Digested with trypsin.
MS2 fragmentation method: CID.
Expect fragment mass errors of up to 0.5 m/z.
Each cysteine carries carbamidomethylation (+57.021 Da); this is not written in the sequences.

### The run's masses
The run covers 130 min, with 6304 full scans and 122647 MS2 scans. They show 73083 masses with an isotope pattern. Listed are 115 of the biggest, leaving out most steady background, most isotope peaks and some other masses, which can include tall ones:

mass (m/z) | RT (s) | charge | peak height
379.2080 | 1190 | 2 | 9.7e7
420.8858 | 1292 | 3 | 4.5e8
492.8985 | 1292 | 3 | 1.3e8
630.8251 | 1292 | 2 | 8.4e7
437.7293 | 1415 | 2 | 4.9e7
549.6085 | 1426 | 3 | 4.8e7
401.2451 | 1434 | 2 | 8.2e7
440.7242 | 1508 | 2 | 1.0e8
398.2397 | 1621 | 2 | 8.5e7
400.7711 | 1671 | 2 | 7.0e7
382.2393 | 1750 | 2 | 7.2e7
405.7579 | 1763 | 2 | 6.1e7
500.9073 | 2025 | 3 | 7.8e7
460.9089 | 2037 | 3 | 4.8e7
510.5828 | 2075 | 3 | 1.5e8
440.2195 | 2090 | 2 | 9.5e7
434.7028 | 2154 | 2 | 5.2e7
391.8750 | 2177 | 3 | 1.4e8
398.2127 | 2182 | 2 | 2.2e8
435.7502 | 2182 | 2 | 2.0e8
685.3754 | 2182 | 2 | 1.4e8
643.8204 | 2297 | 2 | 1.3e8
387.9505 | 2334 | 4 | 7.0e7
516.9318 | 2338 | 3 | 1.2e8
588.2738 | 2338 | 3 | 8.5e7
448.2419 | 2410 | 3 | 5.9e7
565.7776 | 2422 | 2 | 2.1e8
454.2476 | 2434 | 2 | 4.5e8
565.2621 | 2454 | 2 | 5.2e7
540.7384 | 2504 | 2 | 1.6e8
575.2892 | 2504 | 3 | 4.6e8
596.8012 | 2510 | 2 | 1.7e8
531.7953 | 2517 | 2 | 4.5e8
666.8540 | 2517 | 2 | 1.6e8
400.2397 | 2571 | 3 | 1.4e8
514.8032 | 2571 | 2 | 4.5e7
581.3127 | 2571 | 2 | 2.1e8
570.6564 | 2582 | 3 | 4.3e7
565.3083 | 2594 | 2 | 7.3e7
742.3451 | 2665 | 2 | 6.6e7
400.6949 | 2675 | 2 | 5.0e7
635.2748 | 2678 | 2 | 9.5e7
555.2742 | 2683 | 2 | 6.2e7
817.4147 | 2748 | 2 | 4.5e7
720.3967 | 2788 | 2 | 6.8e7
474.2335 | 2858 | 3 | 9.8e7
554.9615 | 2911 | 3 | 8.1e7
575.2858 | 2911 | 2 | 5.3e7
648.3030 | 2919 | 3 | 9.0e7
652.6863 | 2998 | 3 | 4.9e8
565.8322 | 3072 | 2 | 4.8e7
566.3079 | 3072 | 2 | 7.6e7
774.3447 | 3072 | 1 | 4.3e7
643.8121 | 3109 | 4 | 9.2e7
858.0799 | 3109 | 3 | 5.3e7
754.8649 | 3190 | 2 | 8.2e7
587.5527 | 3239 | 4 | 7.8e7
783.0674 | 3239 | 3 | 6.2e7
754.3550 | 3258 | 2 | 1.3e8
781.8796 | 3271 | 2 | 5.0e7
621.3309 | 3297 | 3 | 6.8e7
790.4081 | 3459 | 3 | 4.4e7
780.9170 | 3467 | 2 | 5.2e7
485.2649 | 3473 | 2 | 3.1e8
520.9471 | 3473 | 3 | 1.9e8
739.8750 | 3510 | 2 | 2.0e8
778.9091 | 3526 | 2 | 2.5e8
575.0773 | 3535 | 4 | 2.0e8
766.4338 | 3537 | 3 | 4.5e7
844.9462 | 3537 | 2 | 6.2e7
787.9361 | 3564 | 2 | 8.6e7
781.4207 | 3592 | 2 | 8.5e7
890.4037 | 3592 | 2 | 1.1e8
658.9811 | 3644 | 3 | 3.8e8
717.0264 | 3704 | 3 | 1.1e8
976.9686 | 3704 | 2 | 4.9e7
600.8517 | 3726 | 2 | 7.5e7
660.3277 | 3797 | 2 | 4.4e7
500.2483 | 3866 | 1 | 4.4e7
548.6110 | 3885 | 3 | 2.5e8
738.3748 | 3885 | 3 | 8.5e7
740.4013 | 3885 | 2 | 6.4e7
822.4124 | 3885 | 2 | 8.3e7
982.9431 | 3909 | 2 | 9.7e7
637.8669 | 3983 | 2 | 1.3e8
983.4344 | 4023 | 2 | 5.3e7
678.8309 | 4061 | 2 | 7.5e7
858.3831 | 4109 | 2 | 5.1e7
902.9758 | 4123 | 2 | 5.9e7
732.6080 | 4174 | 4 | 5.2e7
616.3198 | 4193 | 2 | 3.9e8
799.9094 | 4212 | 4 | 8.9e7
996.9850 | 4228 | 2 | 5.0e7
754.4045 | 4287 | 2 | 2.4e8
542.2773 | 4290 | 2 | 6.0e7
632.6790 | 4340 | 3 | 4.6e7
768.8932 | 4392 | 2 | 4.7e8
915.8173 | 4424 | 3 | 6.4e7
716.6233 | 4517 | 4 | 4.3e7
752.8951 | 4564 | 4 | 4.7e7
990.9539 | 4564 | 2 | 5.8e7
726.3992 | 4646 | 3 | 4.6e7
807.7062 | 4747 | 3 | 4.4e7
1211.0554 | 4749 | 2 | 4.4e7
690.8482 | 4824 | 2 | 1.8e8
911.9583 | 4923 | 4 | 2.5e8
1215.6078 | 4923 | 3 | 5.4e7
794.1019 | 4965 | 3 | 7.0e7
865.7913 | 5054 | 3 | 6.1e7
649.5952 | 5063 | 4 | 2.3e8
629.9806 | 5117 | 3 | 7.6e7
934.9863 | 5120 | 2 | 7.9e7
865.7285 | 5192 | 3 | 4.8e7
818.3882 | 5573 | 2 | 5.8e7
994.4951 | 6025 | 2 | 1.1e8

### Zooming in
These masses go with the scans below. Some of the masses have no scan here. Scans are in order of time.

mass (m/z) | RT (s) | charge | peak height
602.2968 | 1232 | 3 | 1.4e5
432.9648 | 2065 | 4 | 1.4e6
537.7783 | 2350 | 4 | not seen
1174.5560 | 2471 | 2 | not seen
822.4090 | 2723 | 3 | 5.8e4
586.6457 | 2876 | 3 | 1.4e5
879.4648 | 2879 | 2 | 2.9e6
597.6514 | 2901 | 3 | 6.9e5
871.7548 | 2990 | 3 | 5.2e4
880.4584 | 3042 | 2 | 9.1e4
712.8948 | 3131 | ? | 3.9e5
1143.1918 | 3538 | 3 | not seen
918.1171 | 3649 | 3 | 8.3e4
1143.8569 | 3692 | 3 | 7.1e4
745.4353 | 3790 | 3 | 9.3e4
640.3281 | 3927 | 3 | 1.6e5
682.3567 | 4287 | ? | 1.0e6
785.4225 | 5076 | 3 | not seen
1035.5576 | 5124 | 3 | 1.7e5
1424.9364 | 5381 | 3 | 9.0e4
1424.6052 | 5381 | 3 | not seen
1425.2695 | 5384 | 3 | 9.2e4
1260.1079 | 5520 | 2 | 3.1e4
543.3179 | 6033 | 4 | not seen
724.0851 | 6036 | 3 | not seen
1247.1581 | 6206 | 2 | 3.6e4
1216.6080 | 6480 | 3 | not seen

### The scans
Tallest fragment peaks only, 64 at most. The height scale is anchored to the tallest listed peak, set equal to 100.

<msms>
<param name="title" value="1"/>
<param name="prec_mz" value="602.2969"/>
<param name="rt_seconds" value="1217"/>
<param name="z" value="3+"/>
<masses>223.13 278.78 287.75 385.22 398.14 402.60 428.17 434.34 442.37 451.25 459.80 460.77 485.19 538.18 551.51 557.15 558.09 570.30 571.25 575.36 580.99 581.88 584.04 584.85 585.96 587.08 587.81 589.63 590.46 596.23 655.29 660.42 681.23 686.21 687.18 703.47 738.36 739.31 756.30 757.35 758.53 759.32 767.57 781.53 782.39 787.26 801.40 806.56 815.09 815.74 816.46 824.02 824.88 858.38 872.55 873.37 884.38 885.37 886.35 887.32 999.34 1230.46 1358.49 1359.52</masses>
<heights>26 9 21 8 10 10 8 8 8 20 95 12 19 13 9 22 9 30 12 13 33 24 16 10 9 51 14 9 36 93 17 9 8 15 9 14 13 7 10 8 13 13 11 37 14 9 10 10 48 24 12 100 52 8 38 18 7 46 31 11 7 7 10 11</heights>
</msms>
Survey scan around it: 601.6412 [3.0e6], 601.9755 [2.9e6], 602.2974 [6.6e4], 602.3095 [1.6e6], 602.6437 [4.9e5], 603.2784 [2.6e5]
Candidate sequences:
- RLQSIGTEN(+0.98)TEENRR picked at isotope +1: 45%
- RLQ(+0.98)SIGTEN(+0.98)TEENRR: 15%
- RLQSIGTEN(+0.98)TEEN(+0.98)RR: 5%
- other: 35%
Fragment assignments under the best match: 223.13: y3^2; 287.75: y4^2; 398.14: b3; 402.60: y6^2; 428.17: y3-NH3; 434.34: b8-H2O^2; 451.25: y7-H2O^2; 459.80: y7^2; 485.19: b4; 551.51: b10^2; 557.15: y4-NH3; 558.09: y4-NH3 iso1; 575.36: y9^2; 596.23: prec-H2O^3; 655.29: b6; 660.42: y11^2; 686.21: y5-NH3; 703.47: y5; 738.36: b7-H2O; 756.30: b7; 787.26: y6-NH3; 806.56: b14-H2O^2; 815.09: b14^2; 824.02: y14^2; 885.37: b8; 886.35: b8 iso1; 1230.46: b11; 1359.52: b12

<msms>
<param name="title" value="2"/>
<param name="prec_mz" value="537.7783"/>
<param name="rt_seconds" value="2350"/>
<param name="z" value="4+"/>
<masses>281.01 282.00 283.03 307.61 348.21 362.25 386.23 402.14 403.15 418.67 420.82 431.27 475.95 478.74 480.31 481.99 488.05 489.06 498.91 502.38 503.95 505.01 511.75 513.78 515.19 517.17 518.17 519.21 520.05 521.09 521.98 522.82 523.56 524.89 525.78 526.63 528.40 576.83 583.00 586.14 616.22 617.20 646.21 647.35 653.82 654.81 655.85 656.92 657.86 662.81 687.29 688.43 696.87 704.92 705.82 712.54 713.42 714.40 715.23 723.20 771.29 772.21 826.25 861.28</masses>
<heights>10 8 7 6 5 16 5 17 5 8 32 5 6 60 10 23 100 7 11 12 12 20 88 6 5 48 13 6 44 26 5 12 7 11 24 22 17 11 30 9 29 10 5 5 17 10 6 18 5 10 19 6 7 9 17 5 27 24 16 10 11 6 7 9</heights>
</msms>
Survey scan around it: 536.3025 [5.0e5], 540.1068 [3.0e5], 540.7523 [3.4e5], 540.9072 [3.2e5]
Candidate sequences:
- RINMAHLCIAGSHAVN(+0.98)GVAR: 90%
Fragment assignments: 362.25: b6^2; 402.14: y4; 403.15: y4 iso1; 418.67: b7^2; 488.05: b13^3; 498.91: b8^2; 511.75: b14^3; 515.19: b4; 517.17: y5; 518.17: y5 iso1; 520.05: y11^2; 576.83: y12^2; 586.14: b5; 616.22: y6; 617.20: y6 iso1; 656.92: y13^2; 662.81: b12^2; 687.29: y7; 688.43: y7 iso1; 713.42: y14^2; 723.20: b6

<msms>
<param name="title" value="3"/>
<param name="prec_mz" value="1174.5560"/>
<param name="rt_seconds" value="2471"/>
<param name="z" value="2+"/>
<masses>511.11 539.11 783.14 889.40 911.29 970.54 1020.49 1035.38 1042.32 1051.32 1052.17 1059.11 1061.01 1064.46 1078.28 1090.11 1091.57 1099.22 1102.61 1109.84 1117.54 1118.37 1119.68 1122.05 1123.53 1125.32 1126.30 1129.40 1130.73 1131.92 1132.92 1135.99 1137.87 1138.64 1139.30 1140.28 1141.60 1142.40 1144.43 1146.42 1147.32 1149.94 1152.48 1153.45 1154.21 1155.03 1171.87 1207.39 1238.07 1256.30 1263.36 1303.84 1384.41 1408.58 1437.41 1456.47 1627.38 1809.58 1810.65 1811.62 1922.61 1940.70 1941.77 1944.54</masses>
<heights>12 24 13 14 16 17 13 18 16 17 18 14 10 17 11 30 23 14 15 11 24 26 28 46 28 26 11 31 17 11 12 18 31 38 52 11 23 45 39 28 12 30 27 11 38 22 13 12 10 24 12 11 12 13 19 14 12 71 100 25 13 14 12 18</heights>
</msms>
Candidate sequences:
- APPAAMPSTSTEGVTGTSTEAQEK: 90%
Fragment assignments: 511.11: a6; 539.11: b6; 911.29: b10; 1051.32: y10; 1123.53: b12-H2O; 1139.30: y23^2; 1141.60: b12; 1207.39: y12; 1437.41: y14 or b16-H2O; 1809.58: y18; 1940.70: y19; 1941.77: y19 iso1

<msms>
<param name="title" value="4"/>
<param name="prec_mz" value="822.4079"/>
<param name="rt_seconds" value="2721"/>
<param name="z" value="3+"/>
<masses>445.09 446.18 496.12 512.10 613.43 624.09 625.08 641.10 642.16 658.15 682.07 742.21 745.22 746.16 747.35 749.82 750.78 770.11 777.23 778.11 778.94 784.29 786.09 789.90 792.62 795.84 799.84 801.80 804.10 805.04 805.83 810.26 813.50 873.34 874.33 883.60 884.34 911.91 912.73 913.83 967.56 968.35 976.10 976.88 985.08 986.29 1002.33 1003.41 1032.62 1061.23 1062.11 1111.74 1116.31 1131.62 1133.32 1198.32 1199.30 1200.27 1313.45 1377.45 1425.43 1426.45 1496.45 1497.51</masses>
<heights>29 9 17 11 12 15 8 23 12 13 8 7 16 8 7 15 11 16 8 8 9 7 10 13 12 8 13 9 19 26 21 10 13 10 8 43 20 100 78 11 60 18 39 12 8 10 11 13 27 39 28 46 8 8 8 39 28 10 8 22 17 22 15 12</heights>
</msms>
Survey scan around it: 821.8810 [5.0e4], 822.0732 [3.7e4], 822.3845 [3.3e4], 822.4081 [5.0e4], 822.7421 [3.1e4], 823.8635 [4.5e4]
Candidate sequences:
- GGQTGLQGPGLSVSGPQGHLESESGK picked at isotope +1: 90%
Fragment assignments: 613.43: y12^2; 749.82: y15^2; 784.29: y24^3; 789.90: b18^2; 883.60: y18^2; 911.91: y19^2; 976.10: y20^2; 1032.62: y21^2; 1061.23: y22^2; 1111.74: y23^2

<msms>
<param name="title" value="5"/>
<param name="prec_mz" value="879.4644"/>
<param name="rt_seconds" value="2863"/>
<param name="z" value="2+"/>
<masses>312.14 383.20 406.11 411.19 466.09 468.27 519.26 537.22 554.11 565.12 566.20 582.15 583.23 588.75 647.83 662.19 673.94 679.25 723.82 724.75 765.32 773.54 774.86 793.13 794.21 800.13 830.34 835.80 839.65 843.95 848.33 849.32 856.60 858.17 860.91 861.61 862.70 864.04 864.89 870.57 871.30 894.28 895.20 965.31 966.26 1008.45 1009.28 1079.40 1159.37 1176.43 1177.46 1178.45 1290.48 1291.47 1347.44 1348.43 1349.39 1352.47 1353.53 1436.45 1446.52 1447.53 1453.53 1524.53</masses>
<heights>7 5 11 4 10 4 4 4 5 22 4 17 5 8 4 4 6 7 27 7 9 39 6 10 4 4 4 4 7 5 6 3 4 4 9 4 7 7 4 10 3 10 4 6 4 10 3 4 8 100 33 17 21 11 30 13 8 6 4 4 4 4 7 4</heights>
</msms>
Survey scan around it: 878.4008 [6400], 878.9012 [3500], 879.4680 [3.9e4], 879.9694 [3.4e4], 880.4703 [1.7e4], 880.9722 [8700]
Candidate sequences:
- VIVVGNPANTNCLTASK: 99%
Fragment assignments: 312.14: b3; 383.20: a4; 406.11: y4; 411.19: b4; 468.27: b5; 519.26: y5; 565.12: b6-NH3; 566.20: b6-NH3 iso1; 582.15: b6; 583.23: b6 iso1; 588.75: y11^2; 723.82: y14^2; 773.54: y15^2; 793.13: y7; 794.21: y7 iso1; 870.57: prec-H2O^2; 894.28: y8; 895.20: y8 iso1; 965.31: b10; 966.26: b10 iso1; 1008.45: y9; 1009.28: y9 iso1; 1159.37: y11-NH3; 1176.43: y11; 1177.46: y11 iso1; 1290.48: y12; 1291.47: y12 iso1; 1347.44: y13; 1348.43: y13 iso1; 1352.47: b13; 1353.53: b13 iso1; 1446.52: y14; 1447.53: y14 iso1; 1453.53: b14; 1524.53: b15

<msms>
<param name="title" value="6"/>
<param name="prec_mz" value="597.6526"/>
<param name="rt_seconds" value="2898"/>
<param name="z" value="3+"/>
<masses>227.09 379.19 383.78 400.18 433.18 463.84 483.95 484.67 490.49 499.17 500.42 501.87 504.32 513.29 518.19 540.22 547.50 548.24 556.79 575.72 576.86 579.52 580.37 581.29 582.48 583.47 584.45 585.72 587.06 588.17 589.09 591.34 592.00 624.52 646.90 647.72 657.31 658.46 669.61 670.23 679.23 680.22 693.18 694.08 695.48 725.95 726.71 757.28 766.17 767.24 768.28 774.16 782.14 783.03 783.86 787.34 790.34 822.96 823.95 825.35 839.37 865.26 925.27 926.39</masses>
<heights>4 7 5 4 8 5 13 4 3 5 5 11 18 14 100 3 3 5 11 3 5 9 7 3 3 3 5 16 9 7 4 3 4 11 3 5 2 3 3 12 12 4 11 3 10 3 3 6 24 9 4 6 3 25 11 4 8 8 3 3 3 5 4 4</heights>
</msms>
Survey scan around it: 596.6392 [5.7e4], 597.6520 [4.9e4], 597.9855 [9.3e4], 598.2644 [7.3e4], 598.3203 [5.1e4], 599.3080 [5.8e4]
Candidate sequences:
- LLLKEPMTVSSDQMAK: 99%
Fragment assignments: 227.09: b2; 433.18: y8^2; 463.84: b8^2; 483.95: y9^2; 504.32: b9-H2O^2; 513.29: b9^2; 556.79: b10^2; 579.52: b5-H2O; 679.23: y6; 680.22: y6 iso1; 766.17: y7; 767.24: y7 iso1; 783.03: y14^2; 822.96: b15^2; 825.35: b7; 865.26: y8; 926.39: b8

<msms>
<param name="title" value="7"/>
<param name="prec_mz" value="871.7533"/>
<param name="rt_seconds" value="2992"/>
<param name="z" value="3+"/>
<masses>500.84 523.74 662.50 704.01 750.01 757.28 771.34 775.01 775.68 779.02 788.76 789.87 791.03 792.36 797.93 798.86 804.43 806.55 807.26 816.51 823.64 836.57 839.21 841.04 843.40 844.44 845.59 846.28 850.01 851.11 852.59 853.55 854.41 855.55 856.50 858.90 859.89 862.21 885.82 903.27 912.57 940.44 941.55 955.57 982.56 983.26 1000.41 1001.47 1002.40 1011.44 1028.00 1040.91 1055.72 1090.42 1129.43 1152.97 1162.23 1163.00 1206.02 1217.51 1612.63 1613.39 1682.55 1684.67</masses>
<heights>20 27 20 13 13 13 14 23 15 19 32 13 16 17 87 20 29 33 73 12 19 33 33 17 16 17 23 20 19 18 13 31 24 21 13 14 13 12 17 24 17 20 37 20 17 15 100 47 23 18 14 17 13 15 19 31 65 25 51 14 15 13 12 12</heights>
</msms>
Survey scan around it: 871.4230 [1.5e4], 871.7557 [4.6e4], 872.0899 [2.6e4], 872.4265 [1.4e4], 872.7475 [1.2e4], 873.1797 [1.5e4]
Candidate sequences:
- TTSPATDAGHVQETSEPSLQALESR picked at isotope +1: 65%
- TTSPATDAGHVQ(+0.98)ETSEPSLQALESR: 10%
- other: 25%
A deamidated peptide is hard to tell from a heavier isotope of the unmodified one.
Fragment assignments under the best match: 500.84: y9^2; 797.93: b16-H2O^2; 804.43: y23^3; 807.26: b16^2; 816.51: y7; 903.27: y8; 955.57: b19^2; 982.56: y9-H2O; 1000.41: y9; 1001.47: y9 iso1; 1129.43: y10; 1162.23: y22^2; 1206.02: y23^2; 1612.63: b16

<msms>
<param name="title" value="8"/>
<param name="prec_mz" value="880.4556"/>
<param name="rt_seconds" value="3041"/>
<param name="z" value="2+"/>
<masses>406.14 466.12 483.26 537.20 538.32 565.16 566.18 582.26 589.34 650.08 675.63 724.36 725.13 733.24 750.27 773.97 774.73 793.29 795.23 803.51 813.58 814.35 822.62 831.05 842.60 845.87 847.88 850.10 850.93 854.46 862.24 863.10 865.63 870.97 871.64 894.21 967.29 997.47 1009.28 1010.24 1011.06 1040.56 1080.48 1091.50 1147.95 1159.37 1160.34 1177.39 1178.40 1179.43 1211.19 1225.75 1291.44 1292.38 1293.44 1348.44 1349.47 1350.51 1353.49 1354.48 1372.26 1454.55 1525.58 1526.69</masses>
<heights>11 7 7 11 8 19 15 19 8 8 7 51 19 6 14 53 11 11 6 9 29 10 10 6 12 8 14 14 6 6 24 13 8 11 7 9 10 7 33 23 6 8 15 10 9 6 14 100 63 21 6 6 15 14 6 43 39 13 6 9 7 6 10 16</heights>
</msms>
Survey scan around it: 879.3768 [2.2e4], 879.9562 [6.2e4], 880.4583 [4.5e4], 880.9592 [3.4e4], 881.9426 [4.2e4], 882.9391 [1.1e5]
Candidate sequences:
- VIVVGNPAN(+0.98)TNCLTASK picked at isotope +1: 90%
Fragment assignments: 406.14: y4; 565.16: b6-NH3; 582.26: b6; 589.34: y11^2; 724.36: y14^2; 733.24: b8-NH3; 750.27: b8; 773.97: y15^2; 793.29: y7; 870.97: prec-H2O^2; 894.21: y8; 1009.28: y9; 1010.24: y9 iso1; 1080.48: b11 or y10; 1159.37: y11-H2O; 1160.34: y11-NH3; 1177.39: y11; 1178.40: y11 iso1; 1291.44: y12; 1292.38: y12 iso1; 1348.44: y13; 1349.47: y13 iso1; 1353.49: b13; 1454.55: b14; 1525.58: b15

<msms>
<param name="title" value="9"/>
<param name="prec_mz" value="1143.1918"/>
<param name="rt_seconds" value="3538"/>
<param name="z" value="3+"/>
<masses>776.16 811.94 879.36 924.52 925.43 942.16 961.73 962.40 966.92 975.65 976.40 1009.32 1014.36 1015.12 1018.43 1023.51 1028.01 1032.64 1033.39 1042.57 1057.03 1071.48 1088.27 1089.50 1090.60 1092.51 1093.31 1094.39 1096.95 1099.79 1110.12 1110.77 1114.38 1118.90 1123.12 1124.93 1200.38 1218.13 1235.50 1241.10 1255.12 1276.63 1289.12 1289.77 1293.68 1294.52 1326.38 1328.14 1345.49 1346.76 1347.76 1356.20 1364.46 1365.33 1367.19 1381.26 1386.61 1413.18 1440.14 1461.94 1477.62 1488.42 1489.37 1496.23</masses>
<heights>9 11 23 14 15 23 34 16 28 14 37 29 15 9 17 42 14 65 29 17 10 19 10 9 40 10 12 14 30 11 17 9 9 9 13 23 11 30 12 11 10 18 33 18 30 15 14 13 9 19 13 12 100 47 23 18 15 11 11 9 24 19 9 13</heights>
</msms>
Candidate sequences:
- ESEKENYLSEHCPPLHIPGSMSEVQELCK: 90%
Fragment assignments: 776.16: y6; 961.73: y17^2; 976.40: b16^2 or b8-NH3; 1023.51: b17-H2O^2; 1032.64: b17^2; 1110.12: y19^2; 1218.13: y21^2; 1356.20: y23^2; 1364.46: y12; 1365.33: y12 iso1; 1413.18: y24^2; 1440.14: b25^2; 1477.62: y13 or y25^2

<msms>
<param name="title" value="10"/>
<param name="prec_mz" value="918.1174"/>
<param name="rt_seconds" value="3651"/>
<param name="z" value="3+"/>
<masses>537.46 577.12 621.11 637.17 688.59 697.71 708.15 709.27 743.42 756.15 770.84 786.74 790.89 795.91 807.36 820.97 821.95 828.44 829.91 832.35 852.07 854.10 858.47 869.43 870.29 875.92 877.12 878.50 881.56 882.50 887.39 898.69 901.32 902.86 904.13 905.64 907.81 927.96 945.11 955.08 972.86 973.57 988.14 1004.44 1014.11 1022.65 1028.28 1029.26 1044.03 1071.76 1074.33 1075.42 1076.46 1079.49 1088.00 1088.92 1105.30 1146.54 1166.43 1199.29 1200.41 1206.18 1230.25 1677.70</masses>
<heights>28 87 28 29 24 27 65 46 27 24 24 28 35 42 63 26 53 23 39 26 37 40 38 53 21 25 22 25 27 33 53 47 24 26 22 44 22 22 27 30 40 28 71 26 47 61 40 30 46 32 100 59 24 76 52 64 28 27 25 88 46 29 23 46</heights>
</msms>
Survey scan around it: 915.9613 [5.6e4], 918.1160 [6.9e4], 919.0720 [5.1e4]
Candidate sequences:
- TITSQWKEEDATLSSPAVVMPTM(+15.99)GR picked at isotope +1: 40%
- other: 60%
Fragment assignments: 577.12: y5; 708.15: y6; 743.42: b13-H2O^2; 786.74: b14-H2O^2; 795.91: b14^2; 807.36: y7; 972.86: b18^2; 1022.65: b19^2; 1074.33: y10; 1075.42: y10 iso1; 1088.00: b20^2; 1166.43: y21-NH3^2 or y21-H2O^2; 1677.70: b15

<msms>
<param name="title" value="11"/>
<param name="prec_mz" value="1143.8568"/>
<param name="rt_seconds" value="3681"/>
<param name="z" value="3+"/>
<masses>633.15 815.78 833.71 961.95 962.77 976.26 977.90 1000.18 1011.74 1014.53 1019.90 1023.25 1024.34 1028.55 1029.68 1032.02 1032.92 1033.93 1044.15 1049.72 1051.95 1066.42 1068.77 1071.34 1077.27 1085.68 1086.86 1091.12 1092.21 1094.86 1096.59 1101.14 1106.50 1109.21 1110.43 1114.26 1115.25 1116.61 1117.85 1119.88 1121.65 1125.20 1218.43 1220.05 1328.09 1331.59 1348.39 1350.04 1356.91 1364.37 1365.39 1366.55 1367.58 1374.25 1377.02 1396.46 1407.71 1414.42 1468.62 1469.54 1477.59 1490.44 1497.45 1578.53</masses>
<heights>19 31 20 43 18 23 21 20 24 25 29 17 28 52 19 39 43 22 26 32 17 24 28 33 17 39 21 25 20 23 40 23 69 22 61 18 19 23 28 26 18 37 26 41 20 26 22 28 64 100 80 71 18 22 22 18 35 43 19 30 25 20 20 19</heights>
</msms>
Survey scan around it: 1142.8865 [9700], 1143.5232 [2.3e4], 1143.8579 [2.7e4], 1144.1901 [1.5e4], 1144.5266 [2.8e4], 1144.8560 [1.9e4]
Candidate sequences:
- ESEKENYLSEHCPPLHIPGSMSEVQ(+0.98)ELCK picked at isotope +1: 45%
- ESEKEN(+0.98)YLSEHCPPLHIPGSMSEVQELCK picked at isotope +1: 20%
- ESEKEN(+0.98)YLSEHCPPLHIPGSMSEVQ(+0.98)ELCK: 10%
- other: 25%
A deamidated peptide is hard to tell from a heavier isotope of the unmodified one.
Fragment assignments under the best match: 961.95: y17^2; 1028.55: y26^3; 1032.92: b17^2; 1110.43: y19^2; 1218.43: y21^2 or b21^2; 1356.91: y23^2

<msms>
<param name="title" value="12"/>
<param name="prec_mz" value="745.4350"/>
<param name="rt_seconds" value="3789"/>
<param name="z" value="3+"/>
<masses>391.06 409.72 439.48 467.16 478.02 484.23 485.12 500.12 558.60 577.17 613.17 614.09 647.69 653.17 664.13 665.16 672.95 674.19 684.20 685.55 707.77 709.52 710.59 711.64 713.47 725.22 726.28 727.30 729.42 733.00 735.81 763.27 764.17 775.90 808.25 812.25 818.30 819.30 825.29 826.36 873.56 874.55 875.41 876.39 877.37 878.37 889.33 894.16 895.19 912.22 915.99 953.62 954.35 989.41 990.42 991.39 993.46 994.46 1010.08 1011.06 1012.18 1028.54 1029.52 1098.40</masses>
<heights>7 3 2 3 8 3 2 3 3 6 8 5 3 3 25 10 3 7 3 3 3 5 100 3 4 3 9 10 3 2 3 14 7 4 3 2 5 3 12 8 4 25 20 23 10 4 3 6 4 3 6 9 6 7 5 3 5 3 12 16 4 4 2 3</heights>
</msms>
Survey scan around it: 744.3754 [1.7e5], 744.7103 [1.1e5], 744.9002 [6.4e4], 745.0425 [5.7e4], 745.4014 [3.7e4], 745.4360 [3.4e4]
Candidate sequences:
- IPISTTAPPIQSPLPVIPHQK: 65%
- other: 35%
Fragment assignments: 727.30: y13^2; 1028.54: y9; 1029.52: y9 iso1

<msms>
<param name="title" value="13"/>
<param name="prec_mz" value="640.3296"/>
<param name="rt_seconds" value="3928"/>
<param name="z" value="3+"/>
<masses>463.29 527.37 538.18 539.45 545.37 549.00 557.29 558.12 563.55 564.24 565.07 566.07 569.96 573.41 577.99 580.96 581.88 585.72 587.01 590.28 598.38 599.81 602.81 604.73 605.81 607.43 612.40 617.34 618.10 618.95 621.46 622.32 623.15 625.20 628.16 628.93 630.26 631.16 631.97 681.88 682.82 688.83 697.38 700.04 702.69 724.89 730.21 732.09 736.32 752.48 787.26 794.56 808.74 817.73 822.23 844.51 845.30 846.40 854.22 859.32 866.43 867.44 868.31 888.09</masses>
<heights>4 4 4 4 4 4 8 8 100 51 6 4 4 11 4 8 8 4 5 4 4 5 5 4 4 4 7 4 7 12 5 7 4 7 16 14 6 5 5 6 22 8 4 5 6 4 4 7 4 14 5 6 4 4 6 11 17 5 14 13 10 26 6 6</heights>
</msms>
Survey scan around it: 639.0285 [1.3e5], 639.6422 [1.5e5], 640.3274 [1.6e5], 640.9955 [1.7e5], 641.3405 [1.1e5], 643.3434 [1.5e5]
Candidate sequences:
- DLVSLHEAQPDRLPDGR picked at isotope +1: 80%
- other: 20%
Fragment assignments: 557.29: y5; 564.24: y15^3; 752.48: y13^2; 845.30: y15^2

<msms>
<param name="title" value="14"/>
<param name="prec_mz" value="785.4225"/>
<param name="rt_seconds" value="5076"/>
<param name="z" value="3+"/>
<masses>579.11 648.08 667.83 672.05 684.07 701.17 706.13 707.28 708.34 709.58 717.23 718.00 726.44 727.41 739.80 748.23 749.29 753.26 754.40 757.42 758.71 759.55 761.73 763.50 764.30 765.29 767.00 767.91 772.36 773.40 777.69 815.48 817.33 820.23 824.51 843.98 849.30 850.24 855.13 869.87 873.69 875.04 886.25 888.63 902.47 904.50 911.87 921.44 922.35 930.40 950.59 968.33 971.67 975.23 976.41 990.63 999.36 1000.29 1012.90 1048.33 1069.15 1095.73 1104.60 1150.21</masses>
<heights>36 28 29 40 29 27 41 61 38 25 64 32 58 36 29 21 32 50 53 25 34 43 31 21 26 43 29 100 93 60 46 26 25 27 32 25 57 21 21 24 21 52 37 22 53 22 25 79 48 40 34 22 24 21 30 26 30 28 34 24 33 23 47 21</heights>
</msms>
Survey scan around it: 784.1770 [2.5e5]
Candidate sequences:
- IGVDN(+0.98)HVLPLDCVTLQTFLAK: 85%
- other: 15%
Fragment assignments: 579.11: y5; 667.83: b12^2; 707.28: y6; 717.23: b13^2; 753.26: y13^2; 767.91: b14^2; 815.48: b15-H2O^2; 820.23: y7; 824.51: b15^2; 849.30: b8; 850.24: b8 iso1; 888.63: b16^2; 921.44: y8; 922.35: y8 iso1; 1012.90: b18^2; 1069.15: b19^2; 1104.60: b20^2

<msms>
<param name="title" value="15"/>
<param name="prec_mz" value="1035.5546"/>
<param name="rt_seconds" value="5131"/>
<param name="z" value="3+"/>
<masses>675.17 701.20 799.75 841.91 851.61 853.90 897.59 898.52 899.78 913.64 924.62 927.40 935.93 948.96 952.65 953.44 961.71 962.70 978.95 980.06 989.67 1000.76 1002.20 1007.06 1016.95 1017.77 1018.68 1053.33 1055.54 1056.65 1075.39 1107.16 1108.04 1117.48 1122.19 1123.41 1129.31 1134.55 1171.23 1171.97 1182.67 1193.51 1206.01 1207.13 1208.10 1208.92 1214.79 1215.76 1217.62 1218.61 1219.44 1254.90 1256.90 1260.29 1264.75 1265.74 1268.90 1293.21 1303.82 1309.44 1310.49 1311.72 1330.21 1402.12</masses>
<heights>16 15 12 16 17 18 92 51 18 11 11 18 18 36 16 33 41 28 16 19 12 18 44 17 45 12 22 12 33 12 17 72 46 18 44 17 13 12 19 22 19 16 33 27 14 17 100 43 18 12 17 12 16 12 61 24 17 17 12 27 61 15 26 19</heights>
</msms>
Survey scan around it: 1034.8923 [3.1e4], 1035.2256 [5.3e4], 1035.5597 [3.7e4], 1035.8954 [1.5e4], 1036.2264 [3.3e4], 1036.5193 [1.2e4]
Candidate sequences:
- AFLLMVSQYQ(+0.98)QPQENEVAVLLKPISEK picked at isotope +1: 65%
- AFLLMVSQYQQPQEN(+0.98)EVAVLLKPISEK picked at isotope +1: 10%
- other: 25%
Fragment assignments under the best match: 897.59: y16^2; 927.40: y8; 961.71: y17^2; 1171.97: y20^2; 1182.67: b10; 1264.75: y22^2; 1310.49: b11; 1330.21: y23^2

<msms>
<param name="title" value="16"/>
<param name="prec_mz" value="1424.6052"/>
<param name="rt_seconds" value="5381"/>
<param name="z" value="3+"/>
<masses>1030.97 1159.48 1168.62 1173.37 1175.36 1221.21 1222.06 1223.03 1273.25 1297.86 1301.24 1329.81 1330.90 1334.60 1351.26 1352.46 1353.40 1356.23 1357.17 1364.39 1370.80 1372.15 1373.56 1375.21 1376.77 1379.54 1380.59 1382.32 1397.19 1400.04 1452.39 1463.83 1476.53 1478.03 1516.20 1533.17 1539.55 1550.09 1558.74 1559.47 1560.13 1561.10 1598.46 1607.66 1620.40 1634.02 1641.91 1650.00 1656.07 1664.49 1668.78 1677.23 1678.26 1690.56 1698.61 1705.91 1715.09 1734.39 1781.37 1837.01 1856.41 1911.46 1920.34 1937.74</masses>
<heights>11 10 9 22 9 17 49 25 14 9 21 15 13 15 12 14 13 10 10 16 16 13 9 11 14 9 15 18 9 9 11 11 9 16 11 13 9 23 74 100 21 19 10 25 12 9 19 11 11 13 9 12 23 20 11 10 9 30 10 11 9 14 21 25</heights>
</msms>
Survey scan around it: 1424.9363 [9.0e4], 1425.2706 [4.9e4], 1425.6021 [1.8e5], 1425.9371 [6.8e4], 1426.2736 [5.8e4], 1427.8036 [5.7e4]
Candidate sequences:
- EGVMEFLLANHPLDCPICDQGGECDLQDQSMMFGSDR: 90%
Fragment assignments: 1030.97: y18^2; 1168.62: y20^2; 1173.37: y10; 1372.15: b24^2; 1516.20: y26^2; 1550.09: b27^2; 1607.66: b28^2; 1641.91: y28^2; 1677.23: y29^2

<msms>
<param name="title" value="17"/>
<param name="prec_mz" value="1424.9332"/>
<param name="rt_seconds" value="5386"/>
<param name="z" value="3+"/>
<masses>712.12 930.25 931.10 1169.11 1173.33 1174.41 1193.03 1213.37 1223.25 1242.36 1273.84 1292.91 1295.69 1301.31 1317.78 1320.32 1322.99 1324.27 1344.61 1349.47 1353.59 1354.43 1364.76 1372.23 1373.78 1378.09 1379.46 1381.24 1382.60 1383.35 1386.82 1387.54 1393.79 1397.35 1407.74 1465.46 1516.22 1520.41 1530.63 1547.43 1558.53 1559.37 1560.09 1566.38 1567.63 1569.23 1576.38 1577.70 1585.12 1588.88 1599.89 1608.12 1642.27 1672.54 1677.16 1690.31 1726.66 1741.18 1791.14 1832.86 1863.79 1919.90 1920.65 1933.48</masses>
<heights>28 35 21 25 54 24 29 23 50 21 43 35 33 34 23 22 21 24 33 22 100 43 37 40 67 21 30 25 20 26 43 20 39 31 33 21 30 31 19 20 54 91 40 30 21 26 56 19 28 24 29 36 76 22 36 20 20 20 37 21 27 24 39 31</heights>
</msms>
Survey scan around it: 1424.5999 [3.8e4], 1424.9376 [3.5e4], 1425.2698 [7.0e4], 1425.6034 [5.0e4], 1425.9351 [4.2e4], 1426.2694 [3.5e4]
Candidate sequences:
- EGVMEFLLANHPLDCPICDQGGECDLQDQSMMFGSDR picked at isotope +1: 55%
- EGVMEFLLANHPLDCPICDQGGECDLQ(+0.98)DQSMMFGSDR: 10%
- EGVMEFLLANHPLDCPICDQ(+0.98)GGECDLQDQSMMFGSDR: 5%
- other: 30%
Fragment assignments under the best match: 712.12: y6; 930.25: y8; 931.10: y8 iso1; 1173.33: y10; 1174.41: y10 iso1; 1273.84: y22^2; 1301.31: y11; 1353.59: y23^2; 1372.23: b24^2; 1516.22: y26^2; 1585.12: y27^2; 1608.12: b28^2; 1672.54: y14-NH3; 1677.16: y29^2; 1726.66: b15; 1863.79: y32^2

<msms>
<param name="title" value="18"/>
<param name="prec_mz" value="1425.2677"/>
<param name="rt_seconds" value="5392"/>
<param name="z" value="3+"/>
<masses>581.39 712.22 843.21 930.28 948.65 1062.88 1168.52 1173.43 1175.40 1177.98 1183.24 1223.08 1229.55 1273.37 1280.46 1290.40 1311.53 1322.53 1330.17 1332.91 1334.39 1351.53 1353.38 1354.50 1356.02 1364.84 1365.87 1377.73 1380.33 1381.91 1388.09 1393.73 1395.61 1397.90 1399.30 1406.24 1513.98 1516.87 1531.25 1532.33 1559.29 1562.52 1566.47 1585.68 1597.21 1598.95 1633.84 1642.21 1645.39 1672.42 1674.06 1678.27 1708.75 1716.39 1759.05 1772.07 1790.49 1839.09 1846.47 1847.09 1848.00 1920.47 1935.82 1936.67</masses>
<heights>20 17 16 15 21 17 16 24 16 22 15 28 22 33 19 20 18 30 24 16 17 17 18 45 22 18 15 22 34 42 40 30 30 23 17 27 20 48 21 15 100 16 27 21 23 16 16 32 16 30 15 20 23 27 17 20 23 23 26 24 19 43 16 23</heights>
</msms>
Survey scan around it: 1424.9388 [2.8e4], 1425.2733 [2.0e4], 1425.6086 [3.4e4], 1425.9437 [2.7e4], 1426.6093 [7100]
Candidate sequences:
- EGVMEFLLAN(+0.98)HPLDCPICDQGGECDLQDQSMMFGSDR picked at isotope +1: 60%
- EGVMEFLLANHPLDCPICDQ(+0.98)GGECDLQDQSMMFGSDR picked at isotope +1: 10%
- other: 30%
Fragment assignments under the best match: 581.39: y5; 712.22: y6; 843.21: y7; 930.28: y8; 1168.52: y20^2; 1173.43: y10; 1273.37: y22^2; 1322.53: b12-NH3; 1330.17: y34^3; 1353.38: y23^2; 1381.91: y36^3; 1642.21: y28^2; 1672.42: b29^2; 1847.09: b32^2; 1920.47: b33^2

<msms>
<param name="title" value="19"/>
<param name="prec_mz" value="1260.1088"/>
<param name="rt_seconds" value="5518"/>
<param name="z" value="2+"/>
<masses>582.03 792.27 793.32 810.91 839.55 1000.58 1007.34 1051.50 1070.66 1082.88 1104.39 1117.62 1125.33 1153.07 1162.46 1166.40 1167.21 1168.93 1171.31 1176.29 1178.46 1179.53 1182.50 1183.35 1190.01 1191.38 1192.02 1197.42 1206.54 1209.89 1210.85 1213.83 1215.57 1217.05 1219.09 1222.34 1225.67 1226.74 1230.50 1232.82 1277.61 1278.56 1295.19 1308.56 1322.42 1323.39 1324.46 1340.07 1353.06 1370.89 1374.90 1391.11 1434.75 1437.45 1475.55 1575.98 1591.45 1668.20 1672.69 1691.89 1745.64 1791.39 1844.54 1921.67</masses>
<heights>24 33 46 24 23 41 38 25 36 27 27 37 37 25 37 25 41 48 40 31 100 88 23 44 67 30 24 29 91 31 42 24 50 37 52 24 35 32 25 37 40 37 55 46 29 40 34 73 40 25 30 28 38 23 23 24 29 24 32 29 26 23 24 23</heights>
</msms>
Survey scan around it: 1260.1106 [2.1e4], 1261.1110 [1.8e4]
Candidate sequences:
- FYTEDGNWDLVGNNTPIFFIR picked at isotope +1: 65%
- other: 35%
Fragment assignments: 582.03: y4; 792.27: y6; 1007.34: y8; 1104.39: y19^2 or y9-NH3; 1178.46: y10; 1179.53: y10 iso1; 1277.61: y11; 1278.56: y11 iso1; 1322.42: b11-H2O; 1691.89: y14

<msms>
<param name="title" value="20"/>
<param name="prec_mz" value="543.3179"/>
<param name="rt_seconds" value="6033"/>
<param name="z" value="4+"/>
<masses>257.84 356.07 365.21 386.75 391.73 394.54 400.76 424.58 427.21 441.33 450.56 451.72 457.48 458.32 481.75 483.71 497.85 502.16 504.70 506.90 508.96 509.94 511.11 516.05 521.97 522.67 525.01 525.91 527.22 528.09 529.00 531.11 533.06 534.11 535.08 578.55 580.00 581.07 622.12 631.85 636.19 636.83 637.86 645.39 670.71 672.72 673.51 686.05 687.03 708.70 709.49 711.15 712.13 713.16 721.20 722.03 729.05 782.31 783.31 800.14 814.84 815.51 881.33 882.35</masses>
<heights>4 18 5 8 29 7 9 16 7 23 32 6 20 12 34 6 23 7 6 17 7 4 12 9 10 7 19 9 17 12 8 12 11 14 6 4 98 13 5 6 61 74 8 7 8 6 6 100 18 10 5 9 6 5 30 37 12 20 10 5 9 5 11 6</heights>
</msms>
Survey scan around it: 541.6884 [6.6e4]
Candidate sequences:
- EKDGLWAVLAWLSILATRK: 99%
Fragment assignments: 365.21: b6^2; 400.76: b7^2; 450.56: b8^2; 481.75: y13^3; 497.85: b9-H2O^2; 506.90: b9^2; 580.00: y10^2; 636.83: y11^2; 686.05: y12^2; 782.31: b7-H2O; 783.31: b7-H2O iso1; 814.84: y14^2

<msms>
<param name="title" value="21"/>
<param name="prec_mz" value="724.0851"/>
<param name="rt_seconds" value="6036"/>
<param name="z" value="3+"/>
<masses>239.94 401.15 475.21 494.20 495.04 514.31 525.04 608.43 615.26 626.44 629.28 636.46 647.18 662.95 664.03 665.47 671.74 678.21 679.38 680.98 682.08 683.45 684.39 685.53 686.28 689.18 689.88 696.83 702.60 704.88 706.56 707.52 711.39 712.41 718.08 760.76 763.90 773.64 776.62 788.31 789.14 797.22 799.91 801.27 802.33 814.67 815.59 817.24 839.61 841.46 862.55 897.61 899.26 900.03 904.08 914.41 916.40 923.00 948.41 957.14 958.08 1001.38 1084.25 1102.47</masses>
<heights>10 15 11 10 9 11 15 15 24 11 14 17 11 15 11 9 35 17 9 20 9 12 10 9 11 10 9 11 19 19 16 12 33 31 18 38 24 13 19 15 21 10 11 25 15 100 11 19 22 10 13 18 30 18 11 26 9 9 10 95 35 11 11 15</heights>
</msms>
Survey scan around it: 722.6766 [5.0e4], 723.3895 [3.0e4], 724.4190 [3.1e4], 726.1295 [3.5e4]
The same neutral mass as scan 20, in a different charge state and at about the same time. Shared peaks include scan 20's y11^2, y12^2 and y14^2.
Candidate sequences:
- EKDGLWAVLAWLSILATRK: 90%
Fragment assignments: 475.21: y4; 636.46: y11^2; 686.28: y12^2; 711.39: b6-H2O; 788.31: y7; 814.67: y14^2; 899.26: b8 or y16^2; 957.14: y17^2

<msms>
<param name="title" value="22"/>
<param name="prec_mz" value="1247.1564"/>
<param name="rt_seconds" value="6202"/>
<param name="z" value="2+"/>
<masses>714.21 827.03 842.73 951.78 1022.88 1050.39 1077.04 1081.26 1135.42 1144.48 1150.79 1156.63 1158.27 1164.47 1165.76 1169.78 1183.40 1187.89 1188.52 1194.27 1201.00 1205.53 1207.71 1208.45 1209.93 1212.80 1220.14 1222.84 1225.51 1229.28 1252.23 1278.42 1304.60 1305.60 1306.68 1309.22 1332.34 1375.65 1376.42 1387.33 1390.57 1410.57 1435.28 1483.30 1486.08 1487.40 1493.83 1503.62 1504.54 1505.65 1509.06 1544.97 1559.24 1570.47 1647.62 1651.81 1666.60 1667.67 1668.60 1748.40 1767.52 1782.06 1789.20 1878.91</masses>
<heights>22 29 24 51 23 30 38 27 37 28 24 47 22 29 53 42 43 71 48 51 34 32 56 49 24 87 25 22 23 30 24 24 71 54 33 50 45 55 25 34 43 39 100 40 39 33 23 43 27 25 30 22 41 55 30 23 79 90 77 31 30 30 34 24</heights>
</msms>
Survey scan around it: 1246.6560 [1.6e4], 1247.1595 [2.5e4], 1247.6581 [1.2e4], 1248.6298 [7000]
Candidate sequences:
- LDQAGEVLYQACNAITTAILTVK picked at isotope +1: 60%
- LDQ(+0.98)AGEVLYQACNAITTAILTVK: 5%
- other: 35%
A deamidated peptide is hard to tell from a heavier isotope of the unmodified one.
Fragment assignments under the best match: 1144.48: y11; 1188.52: b11; 1304.60: y12; 1305.60: y12 iso1; 1375.65: y13; 1503.62: y14; 1504.54: y14 iso1; 1666.60: y15; 1667.67: y15 iso1; 1878.91: y17

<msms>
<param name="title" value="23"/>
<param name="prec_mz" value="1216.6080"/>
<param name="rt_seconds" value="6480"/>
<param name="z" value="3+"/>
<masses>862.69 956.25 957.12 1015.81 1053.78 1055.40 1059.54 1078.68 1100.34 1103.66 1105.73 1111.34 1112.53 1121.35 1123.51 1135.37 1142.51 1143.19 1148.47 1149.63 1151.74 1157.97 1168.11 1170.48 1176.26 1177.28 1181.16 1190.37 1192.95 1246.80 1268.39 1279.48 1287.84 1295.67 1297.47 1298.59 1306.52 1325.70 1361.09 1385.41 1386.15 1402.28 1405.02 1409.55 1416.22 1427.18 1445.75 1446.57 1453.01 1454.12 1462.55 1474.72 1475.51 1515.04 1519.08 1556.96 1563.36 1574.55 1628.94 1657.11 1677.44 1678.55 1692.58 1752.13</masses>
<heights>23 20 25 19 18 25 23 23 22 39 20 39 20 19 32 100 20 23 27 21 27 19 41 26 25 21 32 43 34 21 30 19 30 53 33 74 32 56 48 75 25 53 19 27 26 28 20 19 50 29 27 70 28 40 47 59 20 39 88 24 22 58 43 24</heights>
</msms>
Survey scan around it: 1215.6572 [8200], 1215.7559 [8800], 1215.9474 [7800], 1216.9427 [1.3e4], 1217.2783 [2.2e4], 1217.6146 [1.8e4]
Candidate sequences:
- KPPTFGDASVIALELLNSGYEFDEGSIIFN(+0.98)QFK: 30%
- KPPTFGDASVIALELLNSGYEFDEGSIIFNQ(+0.98)FK: 15%
- KPPTFGDASVIALELLN(+0.98)SGYEFDEGSIIFNQFK: 5%
- other: 50%
Localization is not certain.
Fragment assignments under the best match: 956.25: b19^2; 1055.40: y18^2; 1111.34: y19^2; 1176.26: y20^2; 1268.39: y22^2; 1279.48: b13-H2O; 1297.47: b24^2 or b13; 1298.59: y11; 1409.55: b14-NH3; 1445.75: y12; 1446.57: y12 iso1; 1453.01: y26^2; 1574.55: y13

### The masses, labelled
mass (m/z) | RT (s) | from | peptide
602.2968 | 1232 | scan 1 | RLQSIGTEN(+0.98)TEENRR picked at isotope +1 (only a guess)
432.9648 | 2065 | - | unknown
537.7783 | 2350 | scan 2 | RINMAHLCIAGSHAVN(+0.98)GVAR
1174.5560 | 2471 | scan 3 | APPAAMPSTSTEGVTGTSTEAQEK
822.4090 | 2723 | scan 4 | GGQTGLQGPGLSVSGPQGHLESESGK picked at isotope +1
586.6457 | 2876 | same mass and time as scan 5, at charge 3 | VIVVGNPANTNCLTASK
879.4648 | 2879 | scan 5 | VIVVGNPANTNCLTASK
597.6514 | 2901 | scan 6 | LLLKEPMTVSSDQMAK
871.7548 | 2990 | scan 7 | TTSPATDAGHVQETSEPSLQALESR picked at isotope +1 (uncertain)
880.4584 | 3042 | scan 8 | VIVVGNPAN(+0.98)TNCLTASK picked at isotope +1
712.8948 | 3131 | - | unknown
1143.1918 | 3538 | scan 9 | ESEKENYLSEHCPPLHIPGSMSEVQELCK
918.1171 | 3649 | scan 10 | TITSQWKEEDATLSSPAVVMPTM(+15.99)GR picked at isotope +1 (only a guess)
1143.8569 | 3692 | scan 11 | ESEKENYLSEHCPPLHIPGSMSEVQ(+0.98)ELCK picked at isotope +1 (only a guess)
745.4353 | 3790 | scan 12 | IPISTTAPPIQSPLPVIPHQK (uncertain)
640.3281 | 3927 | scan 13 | DLVSLHEAQPDRLPDGR picked at isotope +1 (uncertain)
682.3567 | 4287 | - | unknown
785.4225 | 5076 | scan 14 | IGVDN(+0.98)HVLPLDCVTLQTFLAK
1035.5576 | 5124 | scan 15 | AFLLMVSQYQ(+0.98)QPQENEVAVLLKPISEK picked at isotope +1 (uncertain)
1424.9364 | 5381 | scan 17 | EGVMEFLLANHPLDCPICDQGGECDLQDQSMMFGSDR picked at isotope +1 (uncertain)
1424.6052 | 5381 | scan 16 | EGVMEFLLANHPLDCPICDQGGECDLQDQSMMFGSDR
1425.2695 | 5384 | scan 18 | EGVMEFLLAN(+0.98)HPLDCPICDQGGECDLQDQSMMFGSDR picked at isotope +1 (uncertain)
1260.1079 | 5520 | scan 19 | FYTEDGNWDLVGNNTPIFFIR picked at isotope +1 (uncertain)
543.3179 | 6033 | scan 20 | EKDGLWAVLAWLSILATRK
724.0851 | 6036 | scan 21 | EKDGLWAVLAWLSILATRK
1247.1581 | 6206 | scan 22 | LDQAGEVLYQACNAITTAILTVK picked at isotope +1 (uncertain)
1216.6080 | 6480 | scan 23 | KPPTFGDASVIALELLNSGYEFDEGSIIFN(+0.98)QFK (only a guess)